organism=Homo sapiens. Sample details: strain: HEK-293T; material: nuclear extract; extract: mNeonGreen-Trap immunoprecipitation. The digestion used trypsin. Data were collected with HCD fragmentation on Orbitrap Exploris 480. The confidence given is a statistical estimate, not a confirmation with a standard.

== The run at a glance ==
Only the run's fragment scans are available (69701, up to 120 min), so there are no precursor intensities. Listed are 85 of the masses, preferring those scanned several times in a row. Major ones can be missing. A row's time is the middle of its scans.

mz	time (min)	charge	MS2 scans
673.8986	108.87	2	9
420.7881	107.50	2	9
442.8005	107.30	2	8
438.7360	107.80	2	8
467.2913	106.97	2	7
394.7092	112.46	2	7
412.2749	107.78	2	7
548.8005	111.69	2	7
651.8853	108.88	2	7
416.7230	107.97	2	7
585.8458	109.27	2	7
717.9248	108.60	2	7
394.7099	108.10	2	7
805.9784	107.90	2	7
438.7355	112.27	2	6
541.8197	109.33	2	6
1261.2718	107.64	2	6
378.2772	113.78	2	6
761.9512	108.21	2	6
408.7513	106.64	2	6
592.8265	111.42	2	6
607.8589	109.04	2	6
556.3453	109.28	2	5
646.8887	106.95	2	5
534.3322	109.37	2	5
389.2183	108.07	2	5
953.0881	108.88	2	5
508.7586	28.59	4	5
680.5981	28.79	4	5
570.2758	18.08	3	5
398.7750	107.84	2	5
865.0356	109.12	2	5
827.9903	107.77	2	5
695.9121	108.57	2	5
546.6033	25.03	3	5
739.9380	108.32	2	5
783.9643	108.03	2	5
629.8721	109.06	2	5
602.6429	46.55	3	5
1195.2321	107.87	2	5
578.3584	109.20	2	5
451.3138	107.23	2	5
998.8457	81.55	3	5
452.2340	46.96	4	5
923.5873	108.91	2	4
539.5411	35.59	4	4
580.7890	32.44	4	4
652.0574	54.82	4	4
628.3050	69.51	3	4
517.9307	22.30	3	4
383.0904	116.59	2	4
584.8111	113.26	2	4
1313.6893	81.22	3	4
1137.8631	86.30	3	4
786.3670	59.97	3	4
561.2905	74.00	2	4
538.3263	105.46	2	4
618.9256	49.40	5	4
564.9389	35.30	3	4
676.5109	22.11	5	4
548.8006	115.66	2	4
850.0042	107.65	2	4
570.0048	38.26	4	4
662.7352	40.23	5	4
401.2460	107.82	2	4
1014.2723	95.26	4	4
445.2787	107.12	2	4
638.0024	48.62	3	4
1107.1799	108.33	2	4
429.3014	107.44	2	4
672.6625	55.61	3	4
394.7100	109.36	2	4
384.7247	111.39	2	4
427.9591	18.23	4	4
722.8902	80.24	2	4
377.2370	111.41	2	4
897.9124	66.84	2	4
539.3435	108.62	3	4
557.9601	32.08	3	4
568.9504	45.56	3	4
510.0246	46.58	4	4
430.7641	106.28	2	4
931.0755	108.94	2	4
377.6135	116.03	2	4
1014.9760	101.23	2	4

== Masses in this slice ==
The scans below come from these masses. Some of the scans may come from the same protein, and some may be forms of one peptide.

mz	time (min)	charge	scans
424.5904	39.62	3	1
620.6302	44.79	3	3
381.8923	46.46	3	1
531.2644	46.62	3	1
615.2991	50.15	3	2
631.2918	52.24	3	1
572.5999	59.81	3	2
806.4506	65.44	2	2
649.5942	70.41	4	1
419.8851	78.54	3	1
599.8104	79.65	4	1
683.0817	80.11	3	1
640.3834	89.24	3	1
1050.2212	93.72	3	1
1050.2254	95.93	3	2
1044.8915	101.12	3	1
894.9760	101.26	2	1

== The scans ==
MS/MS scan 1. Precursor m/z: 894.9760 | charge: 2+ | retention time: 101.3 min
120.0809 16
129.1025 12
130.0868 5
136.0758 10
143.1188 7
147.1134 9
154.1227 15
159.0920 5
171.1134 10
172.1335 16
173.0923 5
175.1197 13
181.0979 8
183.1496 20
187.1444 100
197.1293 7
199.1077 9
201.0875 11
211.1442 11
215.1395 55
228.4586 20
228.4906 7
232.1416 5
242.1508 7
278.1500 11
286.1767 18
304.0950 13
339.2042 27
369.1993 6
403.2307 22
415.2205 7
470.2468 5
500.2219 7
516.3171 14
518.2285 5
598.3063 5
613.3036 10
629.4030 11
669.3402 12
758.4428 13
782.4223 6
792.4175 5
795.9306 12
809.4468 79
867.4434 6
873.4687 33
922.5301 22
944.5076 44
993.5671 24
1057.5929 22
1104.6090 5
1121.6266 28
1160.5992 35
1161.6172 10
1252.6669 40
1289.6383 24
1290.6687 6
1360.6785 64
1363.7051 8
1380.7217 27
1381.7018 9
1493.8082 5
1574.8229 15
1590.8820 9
Ion assignments:
  171.1134 a2
  175.1197 y1
  181.0979 b2-H2O
  199.1077 b2
  232.1416 y2
  278.1500 b3-H2O
  339.2042 int. PIQ
  369.1993 y3
  470.2468 int. PIQM
  598.3063 int. PIQMQ
  669.3402 int. PIQMQA
  792.4175 y7-NH3
  795.9306 y14²⁺
  809.4468 y7
  867.4434 b8
  922.5301 y8
  993.5671 y9
  1104.6090 y10-NH3
  1121.6266 y10
  1252.6669 y11
  1290.6687 b12-NH3
  1363.7051 y12-NH3
  1380.7217 y12
  1493.8082 y13
Shortlist:
- PTPIQMQAIPVMLHGR - 90%

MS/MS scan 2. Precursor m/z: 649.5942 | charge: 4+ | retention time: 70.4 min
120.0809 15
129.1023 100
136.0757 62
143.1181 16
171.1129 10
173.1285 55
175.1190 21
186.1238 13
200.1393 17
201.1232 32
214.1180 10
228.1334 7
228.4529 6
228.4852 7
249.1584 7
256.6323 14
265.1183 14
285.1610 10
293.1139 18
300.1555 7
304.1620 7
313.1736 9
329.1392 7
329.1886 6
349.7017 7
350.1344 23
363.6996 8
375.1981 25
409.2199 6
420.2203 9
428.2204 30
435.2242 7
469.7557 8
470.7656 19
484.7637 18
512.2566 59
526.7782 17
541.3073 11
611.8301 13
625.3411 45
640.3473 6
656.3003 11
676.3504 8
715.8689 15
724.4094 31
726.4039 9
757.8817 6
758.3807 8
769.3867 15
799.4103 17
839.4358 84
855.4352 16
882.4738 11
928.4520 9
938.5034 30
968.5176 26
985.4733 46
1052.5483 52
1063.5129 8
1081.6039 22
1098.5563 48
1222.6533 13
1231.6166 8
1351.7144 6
Ion assignments:
  120.0809 F immonium
  136.0757 Y immonium
  143.1181 int. GI-CO
  171.1129 int. GI
  175.1190 y1
  186.1238 int. NV-CO
  200.1393 b2
  214.1180 int. NV
  228.1334 int. IN
  256.6323 y4²⁺
  265.1183 int. YE-CO
  293.1139 int. YE
  300.1555 int. EGI
  304.1620 y2
  313.1736 y5²⁺
  350.1344 int. YEG
  363.6996 b6²⁺
  375.1981 y3
  420.2203 y7²⁺
  428.2204 b7²⁺
  469.7557 y8²⁺
  484.7637 b8²⁺
  512.2566 y4
  526.7782 y9²⁺
  541.3073 b9²⁺
  611.8301 y11²⁺
  625.3411 y5
  676.3504 y12²⁺
  715.8689 b12²⁺
  724.4094 y6
  757.8817 y13²⁺
  758.3807 y13²⁺ 13C
  799.4103 y20³⁺
  839.4358 y7
  855.4352 b7
  938.5034 y8
  968.5176 b8
  1052.5483 y9
  1081.6039 b9
  1222.6533 y11
Shortlist:
- AKELFHELIYEGINVDVIHAER - 99%

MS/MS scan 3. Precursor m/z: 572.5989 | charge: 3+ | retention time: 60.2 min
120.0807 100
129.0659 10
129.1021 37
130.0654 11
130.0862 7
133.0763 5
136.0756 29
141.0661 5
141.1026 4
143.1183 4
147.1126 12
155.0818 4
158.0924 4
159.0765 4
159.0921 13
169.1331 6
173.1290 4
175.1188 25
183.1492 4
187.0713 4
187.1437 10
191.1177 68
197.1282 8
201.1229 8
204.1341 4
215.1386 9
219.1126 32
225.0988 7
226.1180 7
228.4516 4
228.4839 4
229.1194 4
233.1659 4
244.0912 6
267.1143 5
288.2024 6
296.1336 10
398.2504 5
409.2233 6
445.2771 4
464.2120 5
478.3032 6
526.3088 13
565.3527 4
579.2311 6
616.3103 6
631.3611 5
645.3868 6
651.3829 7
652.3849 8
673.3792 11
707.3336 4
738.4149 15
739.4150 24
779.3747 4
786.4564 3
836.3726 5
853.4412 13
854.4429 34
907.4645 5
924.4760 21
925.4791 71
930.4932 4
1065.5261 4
Ion assignments:
  120.0807 b3-H2O²⁺
  136.0756 Y immonium
  158.0924 y1-NH3
  159.0921 W immonium
  175.1188 y1
  244.0912 int. GAD
  464.2120 y3
  579.2311 y4
  616.3103 b6
  779.3747 b7
  836.3726 y7
Shortlist:
- KGADIMYTGTVDCWR - 90%
Likely also present: AFADSSYLLR, charge 2, m/z 571.80; its peaks: b2 219.1126, y2 288.2024, y5 651.3829, y6 738.4149, y7 853.4412, y8 924.4760

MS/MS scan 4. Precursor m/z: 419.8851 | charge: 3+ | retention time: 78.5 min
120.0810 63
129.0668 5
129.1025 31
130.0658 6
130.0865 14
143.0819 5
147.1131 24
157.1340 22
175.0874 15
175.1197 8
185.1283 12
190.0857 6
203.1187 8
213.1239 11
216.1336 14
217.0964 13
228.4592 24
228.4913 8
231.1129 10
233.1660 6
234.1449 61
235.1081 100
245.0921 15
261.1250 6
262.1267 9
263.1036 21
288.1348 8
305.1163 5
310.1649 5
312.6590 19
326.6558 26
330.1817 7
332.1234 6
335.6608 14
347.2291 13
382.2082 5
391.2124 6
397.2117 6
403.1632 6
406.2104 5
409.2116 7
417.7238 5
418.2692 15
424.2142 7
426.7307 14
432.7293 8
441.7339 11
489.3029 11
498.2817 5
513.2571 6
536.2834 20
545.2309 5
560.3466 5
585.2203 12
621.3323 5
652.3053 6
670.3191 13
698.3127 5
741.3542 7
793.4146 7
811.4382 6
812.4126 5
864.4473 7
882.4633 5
Ion assignments: -
Shortlist: unknown

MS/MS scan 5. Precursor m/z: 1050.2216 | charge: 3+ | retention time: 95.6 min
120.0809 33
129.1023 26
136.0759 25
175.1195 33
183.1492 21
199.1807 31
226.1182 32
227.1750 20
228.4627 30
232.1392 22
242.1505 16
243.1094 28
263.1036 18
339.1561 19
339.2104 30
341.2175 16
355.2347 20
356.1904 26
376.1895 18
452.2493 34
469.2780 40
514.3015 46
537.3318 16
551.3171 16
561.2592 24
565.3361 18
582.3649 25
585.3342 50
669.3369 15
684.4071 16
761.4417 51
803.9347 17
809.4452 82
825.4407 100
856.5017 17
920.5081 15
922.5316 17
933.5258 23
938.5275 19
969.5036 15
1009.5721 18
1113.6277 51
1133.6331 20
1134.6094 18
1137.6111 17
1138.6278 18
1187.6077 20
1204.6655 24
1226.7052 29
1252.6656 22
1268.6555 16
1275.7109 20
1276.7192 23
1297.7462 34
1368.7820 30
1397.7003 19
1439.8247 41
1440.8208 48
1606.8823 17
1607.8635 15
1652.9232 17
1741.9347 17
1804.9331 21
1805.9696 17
Ion assignments:
  120.0809 F immonium
  175.1195 y1
  199.1807 a2
  227.1750 b2
  232.1392 y2
  341.2175 int. NIL
  355.2347 b3
  356.1904 y6-NH3²⁺
  452.2493 b4-NH3
  469.2780 b4
  565.3361 b5-NH3
  582.3649 b5
  669.3369 int. PIQMQA
  761.4417 y7-CH4SO
  803.9347 y14²⁺
  825.4407 y7
  920.5081 b9-H2O
  938.5275 b9
  1009.5721 y9
  1137.6111 y10
  1204.6655 y11-CH4SO
  1268.6555 y11
  1397.7003 y25²⁺
  1606.8823 y14
  1804.9331 y16
Shortlist:
- LLQNILDAGFQMPTPIQMQAIPVM[Oxidation]LHGR - 85%

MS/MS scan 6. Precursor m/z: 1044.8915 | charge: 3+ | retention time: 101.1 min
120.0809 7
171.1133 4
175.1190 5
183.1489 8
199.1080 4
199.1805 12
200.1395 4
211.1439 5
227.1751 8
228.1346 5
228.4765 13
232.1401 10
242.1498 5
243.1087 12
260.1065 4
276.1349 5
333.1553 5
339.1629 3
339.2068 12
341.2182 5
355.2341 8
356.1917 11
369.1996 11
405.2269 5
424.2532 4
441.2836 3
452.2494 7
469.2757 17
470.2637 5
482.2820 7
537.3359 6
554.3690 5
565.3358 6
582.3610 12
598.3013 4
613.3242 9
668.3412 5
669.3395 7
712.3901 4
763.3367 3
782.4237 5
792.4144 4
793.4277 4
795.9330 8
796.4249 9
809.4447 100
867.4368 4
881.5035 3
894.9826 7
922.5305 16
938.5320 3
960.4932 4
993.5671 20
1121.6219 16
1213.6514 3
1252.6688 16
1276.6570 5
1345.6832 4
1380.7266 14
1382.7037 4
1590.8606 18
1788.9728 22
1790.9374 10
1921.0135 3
Against scan 5, this peptide measures about 15.99 Da lighter. The peaks in common include that scan's b2, b3, b4, b5, b9, y1 and y2. Moved by the same mass: scan 5's y7 to 809.4447, y9 to 993.5671, y10 to 1121.6219, y11 to 1252.6688, y14 to 1590.8606.
Ion assignments:
  120.0809 F immonium
  171.1133 int. PT-CO
  175.1190 y1
  183.1489 int. PI-CO
  199.1080 int. PT
  199.1805 a2
  200.1395 int. NI-CO
  211.1439 int. PI
  227.1751 b2
  228.1346 int. NI
  232.1401 y2
  242.1498 int. LQ
  243.1087 int. QN
  260.1065 int. QM
  276.1349 int. FQ
  333.1553 int. GFQ
  341.2182 int. NIL
  355.2341 b3
  356.1917 int. LQN
  369.1996 y3
  405.2269 y7²⁺
  441.2836 a4
  452.2494 b4-NH3
  469.2757 b4
  482.2820 y4
  554.3690 a5
  565.3358 b5-NH3
  582.3610 b5
  598.3013 int. PIQMQ
  613.3242 y5
  668.3412 int. PTPIQM
  669.3395 int. PIQMQA
  712.3901 y6
  792.4144 y7-NH3
  795.9330 y14²⁺
  809.4447 y7
  881.5035 b8
  894.9826 y16²⁺
  922.5305 y8
  938.5320 b9
  993.5671 y9
  1121.6219 y10
  1213.6514 b11
  1252.6688 y11
  1380.7266 y12
  1590.8606 y14
  1788.9728 y16
Shortlist:
- LLQNILDAGFQMPTPIQMQAIPVMLHGR - 99%

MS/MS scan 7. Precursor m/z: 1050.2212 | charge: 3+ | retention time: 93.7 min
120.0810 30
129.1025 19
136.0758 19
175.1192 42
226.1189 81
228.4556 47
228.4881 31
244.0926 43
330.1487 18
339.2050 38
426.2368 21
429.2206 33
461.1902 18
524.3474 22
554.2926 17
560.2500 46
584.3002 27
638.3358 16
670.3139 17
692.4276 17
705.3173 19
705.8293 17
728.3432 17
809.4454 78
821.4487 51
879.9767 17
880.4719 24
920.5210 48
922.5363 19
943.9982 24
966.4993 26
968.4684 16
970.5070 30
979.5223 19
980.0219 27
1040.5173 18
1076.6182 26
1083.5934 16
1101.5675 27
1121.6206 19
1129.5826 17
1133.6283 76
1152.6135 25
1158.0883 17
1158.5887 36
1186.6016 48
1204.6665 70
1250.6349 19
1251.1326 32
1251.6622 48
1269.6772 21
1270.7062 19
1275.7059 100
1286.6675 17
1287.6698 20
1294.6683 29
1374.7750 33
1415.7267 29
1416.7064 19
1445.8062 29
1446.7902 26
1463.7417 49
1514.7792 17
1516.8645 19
Ion assignments:
  120.0810 F immonium
  175.1192 y1
  809.4454 y7
  920.5210 b9-H2O
  922.5363 y8
  1121.6206 y10
  1204.6665 y11-CH4SO
  1445.8062 y13-CH4SO
Shortlist:
- LLQNILDAGFQMPTPIQM[Oxidation]QAIPVMLHGR - 40%
- LLQNILDAGFQM[Oxidation]PTPIQMQAIPVMLHGR - 20%
The fragments leave the site open.

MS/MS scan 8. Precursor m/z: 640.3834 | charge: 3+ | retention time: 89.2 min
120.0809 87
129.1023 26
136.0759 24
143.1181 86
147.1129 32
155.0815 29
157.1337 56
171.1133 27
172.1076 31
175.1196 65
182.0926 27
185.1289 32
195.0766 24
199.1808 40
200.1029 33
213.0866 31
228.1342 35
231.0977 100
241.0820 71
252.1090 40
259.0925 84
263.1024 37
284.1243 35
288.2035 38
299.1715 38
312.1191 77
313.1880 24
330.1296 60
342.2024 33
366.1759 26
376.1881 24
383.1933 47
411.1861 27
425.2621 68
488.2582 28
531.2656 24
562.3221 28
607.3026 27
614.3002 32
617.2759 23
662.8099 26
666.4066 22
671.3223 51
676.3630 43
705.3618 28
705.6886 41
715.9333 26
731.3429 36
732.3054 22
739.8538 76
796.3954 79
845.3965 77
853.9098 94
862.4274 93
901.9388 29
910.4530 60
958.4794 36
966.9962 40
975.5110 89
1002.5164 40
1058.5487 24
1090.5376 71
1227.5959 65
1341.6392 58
Ion assignments:
  120.0809 F immonium
  129.1023 y1-H2O
  136.0759 Y immonium
  147.1129 y1
  263.1024 b2
  376.1881 b3
  666.4066 y11²⁺
  715.9333 y12²⁺
Shortlist:
- FDILVTTPNRLIYLLK - 90%

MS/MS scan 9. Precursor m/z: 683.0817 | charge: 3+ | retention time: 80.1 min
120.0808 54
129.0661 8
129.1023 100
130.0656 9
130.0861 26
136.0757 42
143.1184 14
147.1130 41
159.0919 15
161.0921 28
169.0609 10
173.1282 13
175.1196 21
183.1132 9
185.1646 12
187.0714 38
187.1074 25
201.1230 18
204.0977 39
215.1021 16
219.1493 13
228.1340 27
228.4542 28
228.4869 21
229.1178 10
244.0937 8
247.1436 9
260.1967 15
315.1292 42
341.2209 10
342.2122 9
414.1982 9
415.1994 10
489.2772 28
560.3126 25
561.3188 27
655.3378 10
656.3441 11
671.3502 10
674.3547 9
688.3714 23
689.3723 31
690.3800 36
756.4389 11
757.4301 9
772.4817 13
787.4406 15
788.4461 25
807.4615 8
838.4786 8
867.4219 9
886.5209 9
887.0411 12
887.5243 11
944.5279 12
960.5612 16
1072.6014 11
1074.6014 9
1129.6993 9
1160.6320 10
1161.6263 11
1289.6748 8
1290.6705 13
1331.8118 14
Ion assignments:
  120.0808 F immonium
  129.1023 y1-H2O
  130.0861 y1-NH3
  136.0757 Y immonium
  147.1130 y1
  260.1967 y2
  756.4389 b13²⁺
  772.4817 y13²⁺
  886.5209 y15²⁺
  1129.6993 y9
  1331.8118 y11
Shortlist:
- KFDILVTTPNRLIYLLK - 90%

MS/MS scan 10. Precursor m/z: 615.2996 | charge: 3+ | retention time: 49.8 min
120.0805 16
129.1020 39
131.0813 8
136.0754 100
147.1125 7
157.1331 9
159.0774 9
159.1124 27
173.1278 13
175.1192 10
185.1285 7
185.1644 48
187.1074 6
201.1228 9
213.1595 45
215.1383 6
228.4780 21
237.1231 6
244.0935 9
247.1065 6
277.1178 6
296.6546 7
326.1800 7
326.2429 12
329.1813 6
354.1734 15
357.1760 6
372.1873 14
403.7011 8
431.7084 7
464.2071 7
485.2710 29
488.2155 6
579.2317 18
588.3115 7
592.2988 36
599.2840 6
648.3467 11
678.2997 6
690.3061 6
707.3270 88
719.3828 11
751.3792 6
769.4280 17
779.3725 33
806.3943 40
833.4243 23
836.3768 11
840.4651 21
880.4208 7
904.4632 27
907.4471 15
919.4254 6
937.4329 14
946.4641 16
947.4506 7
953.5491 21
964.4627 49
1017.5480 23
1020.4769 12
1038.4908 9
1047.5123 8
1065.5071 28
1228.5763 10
Relative to scan 3, this peptide measures about 128.10 Da heavier. Recurring here: that scan's b7. Moved by the same mass: that scan's y4 to 707.3270 (y5 here), y7 to 964.4627 (y8 here).
Ion assignments:
  120.0805 b3-H2O²⁺
  129.1020 y1-H2O
  131.0813 int. TG-CO
  136.0754 Y immonium
  147.1125 y1
  159.0774 int. TG
  173.1278 int. TV-CO
  201.1228 int. TV
  244.0935 int. GAD
  296.6546 y4²⁺
  357.1760 int. GADI
  372.1873 b4
  403.7011 y6²⁺
  431.7084 b8-H2O²⁺
  485.2710 b5
  592.2988 y4
  599.2840 b6-NH3
  678.2997 b13²⁺
  690.3061 y5-NH3
  707.3270 y5
  751.3792 a7
  779.3725 b7
  806.3943 y6
  880.4208 b8
  907.4471 y7
  919.4254 b9-H2O
  937.4329 b9
  964.4627 y8
  1020.4769 b10-H2O
  1038.4908 b10
  1065.5071 y9
  1228.5763 y10
Shortlist:
- KGADIMYTGTVDCWRK - 99%

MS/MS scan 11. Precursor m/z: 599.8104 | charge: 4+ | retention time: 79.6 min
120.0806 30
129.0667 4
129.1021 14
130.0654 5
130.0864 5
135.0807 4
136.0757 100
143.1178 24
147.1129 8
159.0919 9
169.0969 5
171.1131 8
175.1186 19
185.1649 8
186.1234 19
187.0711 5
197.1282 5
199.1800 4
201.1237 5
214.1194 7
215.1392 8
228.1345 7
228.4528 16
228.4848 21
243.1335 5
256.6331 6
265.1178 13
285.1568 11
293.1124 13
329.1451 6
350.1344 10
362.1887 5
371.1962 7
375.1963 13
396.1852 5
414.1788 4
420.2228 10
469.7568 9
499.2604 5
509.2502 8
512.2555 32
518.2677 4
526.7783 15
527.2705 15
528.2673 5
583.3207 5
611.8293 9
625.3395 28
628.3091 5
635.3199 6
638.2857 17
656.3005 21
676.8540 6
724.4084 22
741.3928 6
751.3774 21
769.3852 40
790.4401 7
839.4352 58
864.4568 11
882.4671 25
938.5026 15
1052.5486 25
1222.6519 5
Against scan 2, the neutral mass is about 199.14 Da lighter. The peaks in common include scan 2's y7, y7²⁺, y8, y8²⁺, y9, y9²⁺, y11 and y11²⁺. Shifted by that mass: scan 2's b7 to 656.3005 (b5 here), b8 to 769.3852 (b6 here), b9 to 882.4671 (b7 here).
Ion assignments:
  120.0806 F immonium
  136.0757 Y immonium
  143.1178 int. GI-CO
  171.1131 int. GI
  175.1186 y1
  186.1234 int. NV-CO
  187.0711 int. EG
  214.1194 int. NV
  215.1392 a2
  228.1345 int. IN
  243.1335 b2
  256.6331 y4²⁺
  265.1178 int. YE-CO
  285.1568 int. GIN
  293.1124 int. YE
  329.1451 int. NVD
  350.1344 int. YEG
  375.1963 y3
  414.1788 int. FHE
  420.2228 y7²⁺
  469.7568 y8²⁺
  509.2502 b4-H2O
  512.2555 y4
  518.2677 y9-NH3²⁺
  526.7783 y9²⁺
  583.3207 y10²⁺
  611.8293 y11²⁺
  625.3395 y5
  628.3091 a5
  638.2857 b5-H2O
  656.3005 b5
  724.4084 y6
  741.3928 a6
  751.3774 b6-H2O
  769.3852 b6
  839.4352 y7
  864.4568 b7-H2O
  882.4671 b7
  938.5026 y8
  1052.5486 y9
  1222.6519 y11
Shortlist:
- ELFHELIYEGINVDVIHAER - 99%

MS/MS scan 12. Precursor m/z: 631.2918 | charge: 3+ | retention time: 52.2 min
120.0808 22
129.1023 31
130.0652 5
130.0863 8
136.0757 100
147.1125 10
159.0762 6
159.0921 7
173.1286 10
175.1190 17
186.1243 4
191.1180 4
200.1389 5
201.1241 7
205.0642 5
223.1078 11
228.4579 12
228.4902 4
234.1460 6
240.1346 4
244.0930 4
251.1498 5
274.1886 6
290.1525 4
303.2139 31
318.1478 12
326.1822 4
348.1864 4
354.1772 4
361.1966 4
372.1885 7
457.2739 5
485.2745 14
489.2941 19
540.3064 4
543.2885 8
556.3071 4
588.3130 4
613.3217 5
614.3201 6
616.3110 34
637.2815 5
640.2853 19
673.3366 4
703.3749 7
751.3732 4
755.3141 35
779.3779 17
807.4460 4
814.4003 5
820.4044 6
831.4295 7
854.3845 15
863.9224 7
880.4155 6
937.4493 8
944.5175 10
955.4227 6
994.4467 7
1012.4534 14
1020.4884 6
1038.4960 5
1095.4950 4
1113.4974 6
Against scan 10, this peptide measures about 47.98 Da heavier. Recurring here: that scan's b4, b5, b7, b8, b9, b10 and y1. Moved by the same mass: scan 10's y4 to 640.2853, y5 to 755.3141, y6 to 854.3845, y7 to 955.4227, y8 to 1012.4534.
Ion assignments:
  120.0808 b3-H2O²⁺
  129.1023 y1-H2O
  130.0863 y1-NH3
  136.0757 Y immonium
  147.1125 y1
  159.0762 int. TG
  159.0921 W immonium
  173.1286 int. TV-CO
  186.1243 b2
  201.1241 int. TV
  240.1346 b3-NH3
  244.0930 int. GAD
  303.2139 y2
  354.1772 b4-H2O
  372.1885 b4
  485.2745 b5
  489.2941 y3
  616.3110 b6
  640.2853 y4
  755.3141 y5
  779.3779 b7
  854.3845 y6
  880.4155 b8
  937.4493 b9
  955.4227 y7
  994.4467 y8-H2O
  1012.4534 y8
  1020.4884 b10-H2O
  1038.4960 b10
  1095.4950 y9-H2O
  1113.4974 y9
Shortlist:
- KGADIMYTGTVDC[Trioxidation]WRK - 90%

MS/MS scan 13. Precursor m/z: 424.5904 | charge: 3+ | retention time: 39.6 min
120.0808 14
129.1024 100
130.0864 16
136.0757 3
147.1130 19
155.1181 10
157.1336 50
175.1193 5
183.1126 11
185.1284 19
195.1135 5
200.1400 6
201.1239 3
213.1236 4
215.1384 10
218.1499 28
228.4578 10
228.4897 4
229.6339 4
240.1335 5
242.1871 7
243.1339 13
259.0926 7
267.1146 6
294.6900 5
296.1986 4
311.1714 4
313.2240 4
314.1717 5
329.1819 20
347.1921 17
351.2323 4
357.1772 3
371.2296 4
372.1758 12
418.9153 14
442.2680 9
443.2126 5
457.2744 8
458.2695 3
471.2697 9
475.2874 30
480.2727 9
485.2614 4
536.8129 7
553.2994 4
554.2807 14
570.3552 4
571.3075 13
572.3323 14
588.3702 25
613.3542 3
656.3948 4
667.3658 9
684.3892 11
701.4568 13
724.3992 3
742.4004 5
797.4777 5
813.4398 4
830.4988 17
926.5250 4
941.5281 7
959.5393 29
Ion assignments:
  129.1024 y1-H2O
  130.0864 y1-NH3
  147.1130 y1
  157.1336 int. AI-CO
  183.1126 b2-NH3
  185.1284 int. AI
  200.1400 b2
  201.1239 y2-NH3
  213.1236 b4-NH3²⁺
  215.1384 int. IE-CO
  218.1499 y2
  229.6339 y4-NH3²⁺
  242.1871 int. LK
  243.1339 int. IE
  259.0926 int. EE
  294.6900 y5²⁺
  296.1986 b3-NH3
  313.2240 b3
  314.1717 int. AIE
  329.1819 y3-H2O
  347.1921 y3
  351.2323 y6²⁺
  371.2296 int. LKE
  372.1758 int. IEE
  418.9153 precursor-NH3³⁺
  442.2680 b4
  443.2126 int. AIEE
  457.2744 y4-H2O
  471.2697 y8-H2O²⁺
  475.2874 y4
  480.2727 y8²⁺
  485.2614 int. IEEL
  536.8129 y9²⁺
  553.2994 b5-H2O
  554.2807 b5-NH3
  570.3552 y5-H2O
  571.3075 b5
  572.3323 y10²⁺
  588.3702 y5
  656.3948 a6
  667.3658 b6-NH3
  684.3892 b6
  701.4568 y6
  797.4777 b7
  830.4988 y7
  941.5281 y8-H2O
  959.5393 y8
Shortlist:
- KAIEELLKEAK - 99%

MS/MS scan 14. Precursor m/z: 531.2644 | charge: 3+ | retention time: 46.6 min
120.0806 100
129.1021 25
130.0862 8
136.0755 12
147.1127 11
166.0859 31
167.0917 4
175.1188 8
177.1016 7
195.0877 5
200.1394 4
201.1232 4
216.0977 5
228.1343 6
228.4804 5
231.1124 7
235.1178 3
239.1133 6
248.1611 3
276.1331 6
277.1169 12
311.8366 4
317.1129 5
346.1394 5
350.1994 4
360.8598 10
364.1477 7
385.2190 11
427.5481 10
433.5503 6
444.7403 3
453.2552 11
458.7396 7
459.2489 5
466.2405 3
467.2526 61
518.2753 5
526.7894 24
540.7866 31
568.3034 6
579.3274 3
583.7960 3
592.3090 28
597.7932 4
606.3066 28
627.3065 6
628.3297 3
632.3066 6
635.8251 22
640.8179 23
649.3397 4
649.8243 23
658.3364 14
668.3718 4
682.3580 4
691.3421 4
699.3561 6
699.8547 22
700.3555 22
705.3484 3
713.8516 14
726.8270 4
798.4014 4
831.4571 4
Ion assignments:
  120.0806 F immonium
  166.0859 y1
  216.0977 int. SQ
  235.1178 int. PH
  276.1331 y2-H2O
  277.1169 y2-NH3
  350.1994 b6²⁺
  364.1477 y3-NH3
  385.2190 b3
  458.7396 b8-NH3²⁺
  467.2526 b8²⁺
  540.7866 b9²⁺
  597.7932 b10-NH3²⁺
  606.3066 b10²⁺
  640.8179 b11-H2O²⁺
  649.8243 b11²⁺
  682.3580 b6-NH3
  713.8516 b12²⁺
Shortlist:
- RLDSARPHFMSQF - 99%

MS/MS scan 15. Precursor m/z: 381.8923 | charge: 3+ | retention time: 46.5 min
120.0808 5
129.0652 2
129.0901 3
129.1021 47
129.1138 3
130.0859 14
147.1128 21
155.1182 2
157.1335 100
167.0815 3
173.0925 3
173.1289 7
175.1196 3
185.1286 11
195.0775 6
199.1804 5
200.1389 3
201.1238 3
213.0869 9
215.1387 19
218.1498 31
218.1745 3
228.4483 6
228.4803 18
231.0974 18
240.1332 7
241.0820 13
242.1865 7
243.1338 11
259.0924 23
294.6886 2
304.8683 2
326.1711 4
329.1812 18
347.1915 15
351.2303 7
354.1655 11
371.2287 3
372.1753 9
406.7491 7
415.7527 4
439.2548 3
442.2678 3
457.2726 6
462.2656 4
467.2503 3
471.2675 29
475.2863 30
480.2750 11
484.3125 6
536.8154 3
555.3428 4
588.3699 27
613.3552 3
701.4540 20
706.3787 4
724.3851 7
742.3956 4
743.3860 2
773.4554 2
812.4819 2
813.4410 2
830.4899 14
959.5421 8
Compared with scan 13, the neutral mass is about 128.09 Da lighter. The peaks in common include that scan's y5, y5²⁺, y6, y6²⁺, y7, y8, y8²⁺ and y9²⁺. Moved by the same mass: that scan's b3 to 185.1286 (b2 here).
Ion assignments:
  129.1021 y1-H2O
  130.0859 y1-NH3
  147.1128 y1
  157.1335 a2
  185.1286 b2
  200.1389 y2-H2O
  201.1238 y2-NH3
  215.1387 int. IE-CO
  218.1498 y2
  231.0974 int. EE-CO
  241.0820 int. EE-H2O
  242.1865 int. LK
  243.1338 int. IE
  259.0924 int. EE
  294.6886 y5²⁺
  329.1812 y3-H2O
  347.1915 y3
  351.2303 y6²⁺
  354.1655 int. IEE-H2O
  371.2287 int. LKE
  372.1753 int. IEE
  406.7491 y7-H2O²⁺
  415.7527 y7²⁺
  442.2678 int. LKEA
  457.2726 y4-H2O
  471.2675 y8-H2O²⁺
  475.2863 y4
  480.2750 y8²⁺
  484.3125 int. ELLK
  536.8154 y9²⁺
  588.3699 y5
  701.4540 y6
  812.4819 y7-H2O
  830.4899 y7
  959.5421 y8
Shortlist:
- AIEELLKEAK - 99%

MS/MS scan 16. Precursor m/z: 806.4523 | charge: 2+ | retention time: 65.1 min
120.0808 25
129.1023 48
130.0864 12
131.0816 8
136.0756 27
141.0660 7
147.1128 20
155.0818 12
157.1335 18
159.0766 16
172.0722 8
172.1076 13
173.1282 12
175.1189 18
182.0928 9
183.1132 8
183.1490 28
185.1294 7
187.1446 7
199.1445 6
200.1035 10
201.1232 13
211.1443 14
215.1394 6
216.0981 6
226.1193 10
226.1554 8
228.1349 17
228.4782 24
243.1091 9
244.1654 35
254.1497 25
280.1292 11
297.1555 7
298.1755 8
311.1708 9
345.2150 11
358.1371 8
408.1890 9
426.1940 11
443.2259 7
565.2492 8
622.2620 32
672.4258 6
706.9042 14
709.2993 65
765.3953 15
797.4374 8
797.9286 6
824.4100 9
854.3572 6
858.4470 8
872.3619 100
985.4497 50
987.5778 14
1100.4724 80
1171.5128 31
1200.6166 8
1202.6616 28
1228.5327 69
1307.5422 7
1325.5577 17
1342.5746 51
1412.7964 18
Ion assignments:
  129.1023 y1-H2O
  130.0864 y1-NH3
  147.1128 y1
  172.1076 a2
  182.0928 b2-H2O
  200.1035 b2
  226.1554 y2-H2O
  244.1654 y2
  280.1292 b3-NH3
  297.1555 b3
  345.2150 y3
  672.4258 y6
  706.9042 y13²⁺
  797.4374 precursor-H2O²⁺
  797.9286 precursor-NH3²⁺
  987.5778 y9
  1202.6616 y11
  1412.7964 y13
Shortlist:
- QAPLSQSDITILTPK - 99%

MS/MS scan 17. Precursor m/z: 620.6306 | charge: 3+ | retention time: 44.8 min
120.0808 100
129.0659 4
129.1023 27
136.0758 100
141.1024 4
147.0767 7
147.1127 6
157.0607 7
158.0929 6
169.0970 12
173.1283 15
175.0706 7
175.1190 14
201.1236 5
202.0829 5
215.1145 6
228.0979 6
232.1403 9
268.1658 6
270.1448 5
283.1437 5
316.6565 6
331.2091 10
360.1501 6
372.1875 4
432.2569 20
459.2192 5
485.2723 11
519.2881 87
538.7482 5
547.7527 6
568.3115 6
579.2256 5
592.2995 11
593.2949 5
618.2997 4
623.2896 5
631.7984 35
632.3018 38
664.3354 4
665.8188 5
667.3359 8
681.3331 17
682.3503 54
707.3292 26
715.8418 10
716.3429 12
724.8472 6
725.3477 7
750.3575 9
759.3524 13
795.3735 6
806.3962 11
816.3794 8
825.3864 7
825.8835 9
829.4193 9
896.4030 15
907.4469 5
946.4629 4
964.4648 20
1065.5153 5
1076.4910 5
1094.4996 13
Relative to scan 10, the neutral mass is about 15.99 Da heavier. Shared peaks include scan 10's b5, y1, y4, y5, y6, y7, y8 and y9. Shifted by that mass: that scan's b7 to 795.3735.
Ion assignments:
  120.0808 b3-H2O²⁺
  129.0659 int. GA
  129.1023 y1-H2O
  136.0758 Y immonium
  147.1127 y1
  169.0970 b2-NH3
  173.1283 int. TV-CO
  201.1236 int. TV
  316.6565 b6²⁺
  372.1875 b4
  485.2723 b5
  568.3115 b6-CH4SO
  592.2995 y4
  632.3018 b6
  707.3292 y5
  795.3735 b7
  806.3962 y6
  907.4469 y7
  946.4629 y8-H2O
  964.4648 y8
  1065.5153 y9
Shortlist:
- KGADIM[Oxidation]YTGTVDCWRK - 99%
Likely also present: SSANVYHHPTPAVSSNFYSTVGR, charge 4, m/z 620.30; its peaks: b2 175.0706, y1 175.1190, y2 232.1403, y3 331.2091, b4 360.1501, y4 432.2569, b5 459.2192, y5 519.2881, y6 682.3503, y7 829.4193, b8 896.4030, b10 1094.4996

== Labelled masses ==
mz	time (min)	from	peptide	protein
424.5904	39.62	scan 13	KAIEELLKEAK	POLR1D
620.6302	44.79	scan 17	KGADIM[Oxidation]YTGTVDCWRK	SLC25A6 (or a close relative)
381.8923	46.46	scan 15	AIEELLKEAK	POLR1D
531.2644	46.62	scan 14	RLDSARPHFMSQF	METAP1
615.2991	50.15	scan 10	KGADIMYTGTVDCWRK	SLC25A6 (or a close relative)
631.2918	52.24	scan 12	KGADIMYTGTVDC[Trioxidation]WRK	SLC25A6 (or a close relative)
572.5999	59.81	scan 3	KGADIMYTGTVDCWR	SLC25A6 (or a close relative)
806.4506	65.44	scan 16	QAPLSQSDITILTPK	CUX1
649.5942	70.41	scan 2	AKELFHELIYEGINVDVIHAER	DDX52
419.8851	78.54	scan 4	unassigned	-
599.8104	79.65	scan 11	ELFHELIYEGINVDVIHAER	DDX52
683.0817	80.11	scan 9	KFDILVTTPNRLIYLLK	DDX52
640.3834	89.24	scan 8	FDILVTTPNRLIYLLK	DDX52
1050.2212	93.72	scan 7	LLQNILDAGFQMPTPIQM[Oxidation]QAIPVMLHGR (only a guess)	DDX52, if the peptide is right
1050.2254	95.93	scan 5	LLQNILDAGFQMPTPIQMQAIPVM[Oxidation]LHGR	DDX52
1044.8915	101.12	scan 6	LLQNILDAGFQMPTPIQMQAIPVMLHGR	DDX52
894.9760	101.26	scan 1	PTPIQMQAIPVMLHGR	DDX52

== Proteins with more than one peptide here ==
- Scans 1, 2, 5, 6, 8, 9 and 11: 6 peptides of Probable ATP-dependent RNA helicase DDX52 (DDX52, Q9Y2R4). These scans cover residues 176-203, 285-301 and 425-446 of its 599 residues. Scan 7 may belong here too.
- Scans 3, 10, 12 and 17: 2 peptides of ADP/ATP translocase 3 (SLC25A6, P12236). These scans cover residues 245-260 of its 298 residues. Each could also come from a close relative.
- Scans 13 and 15: 2 peptides of Protein POLR1D, isoform 2 (POLR1D, P0DPB5). These scans cover residues 10-20 of its 122 residues.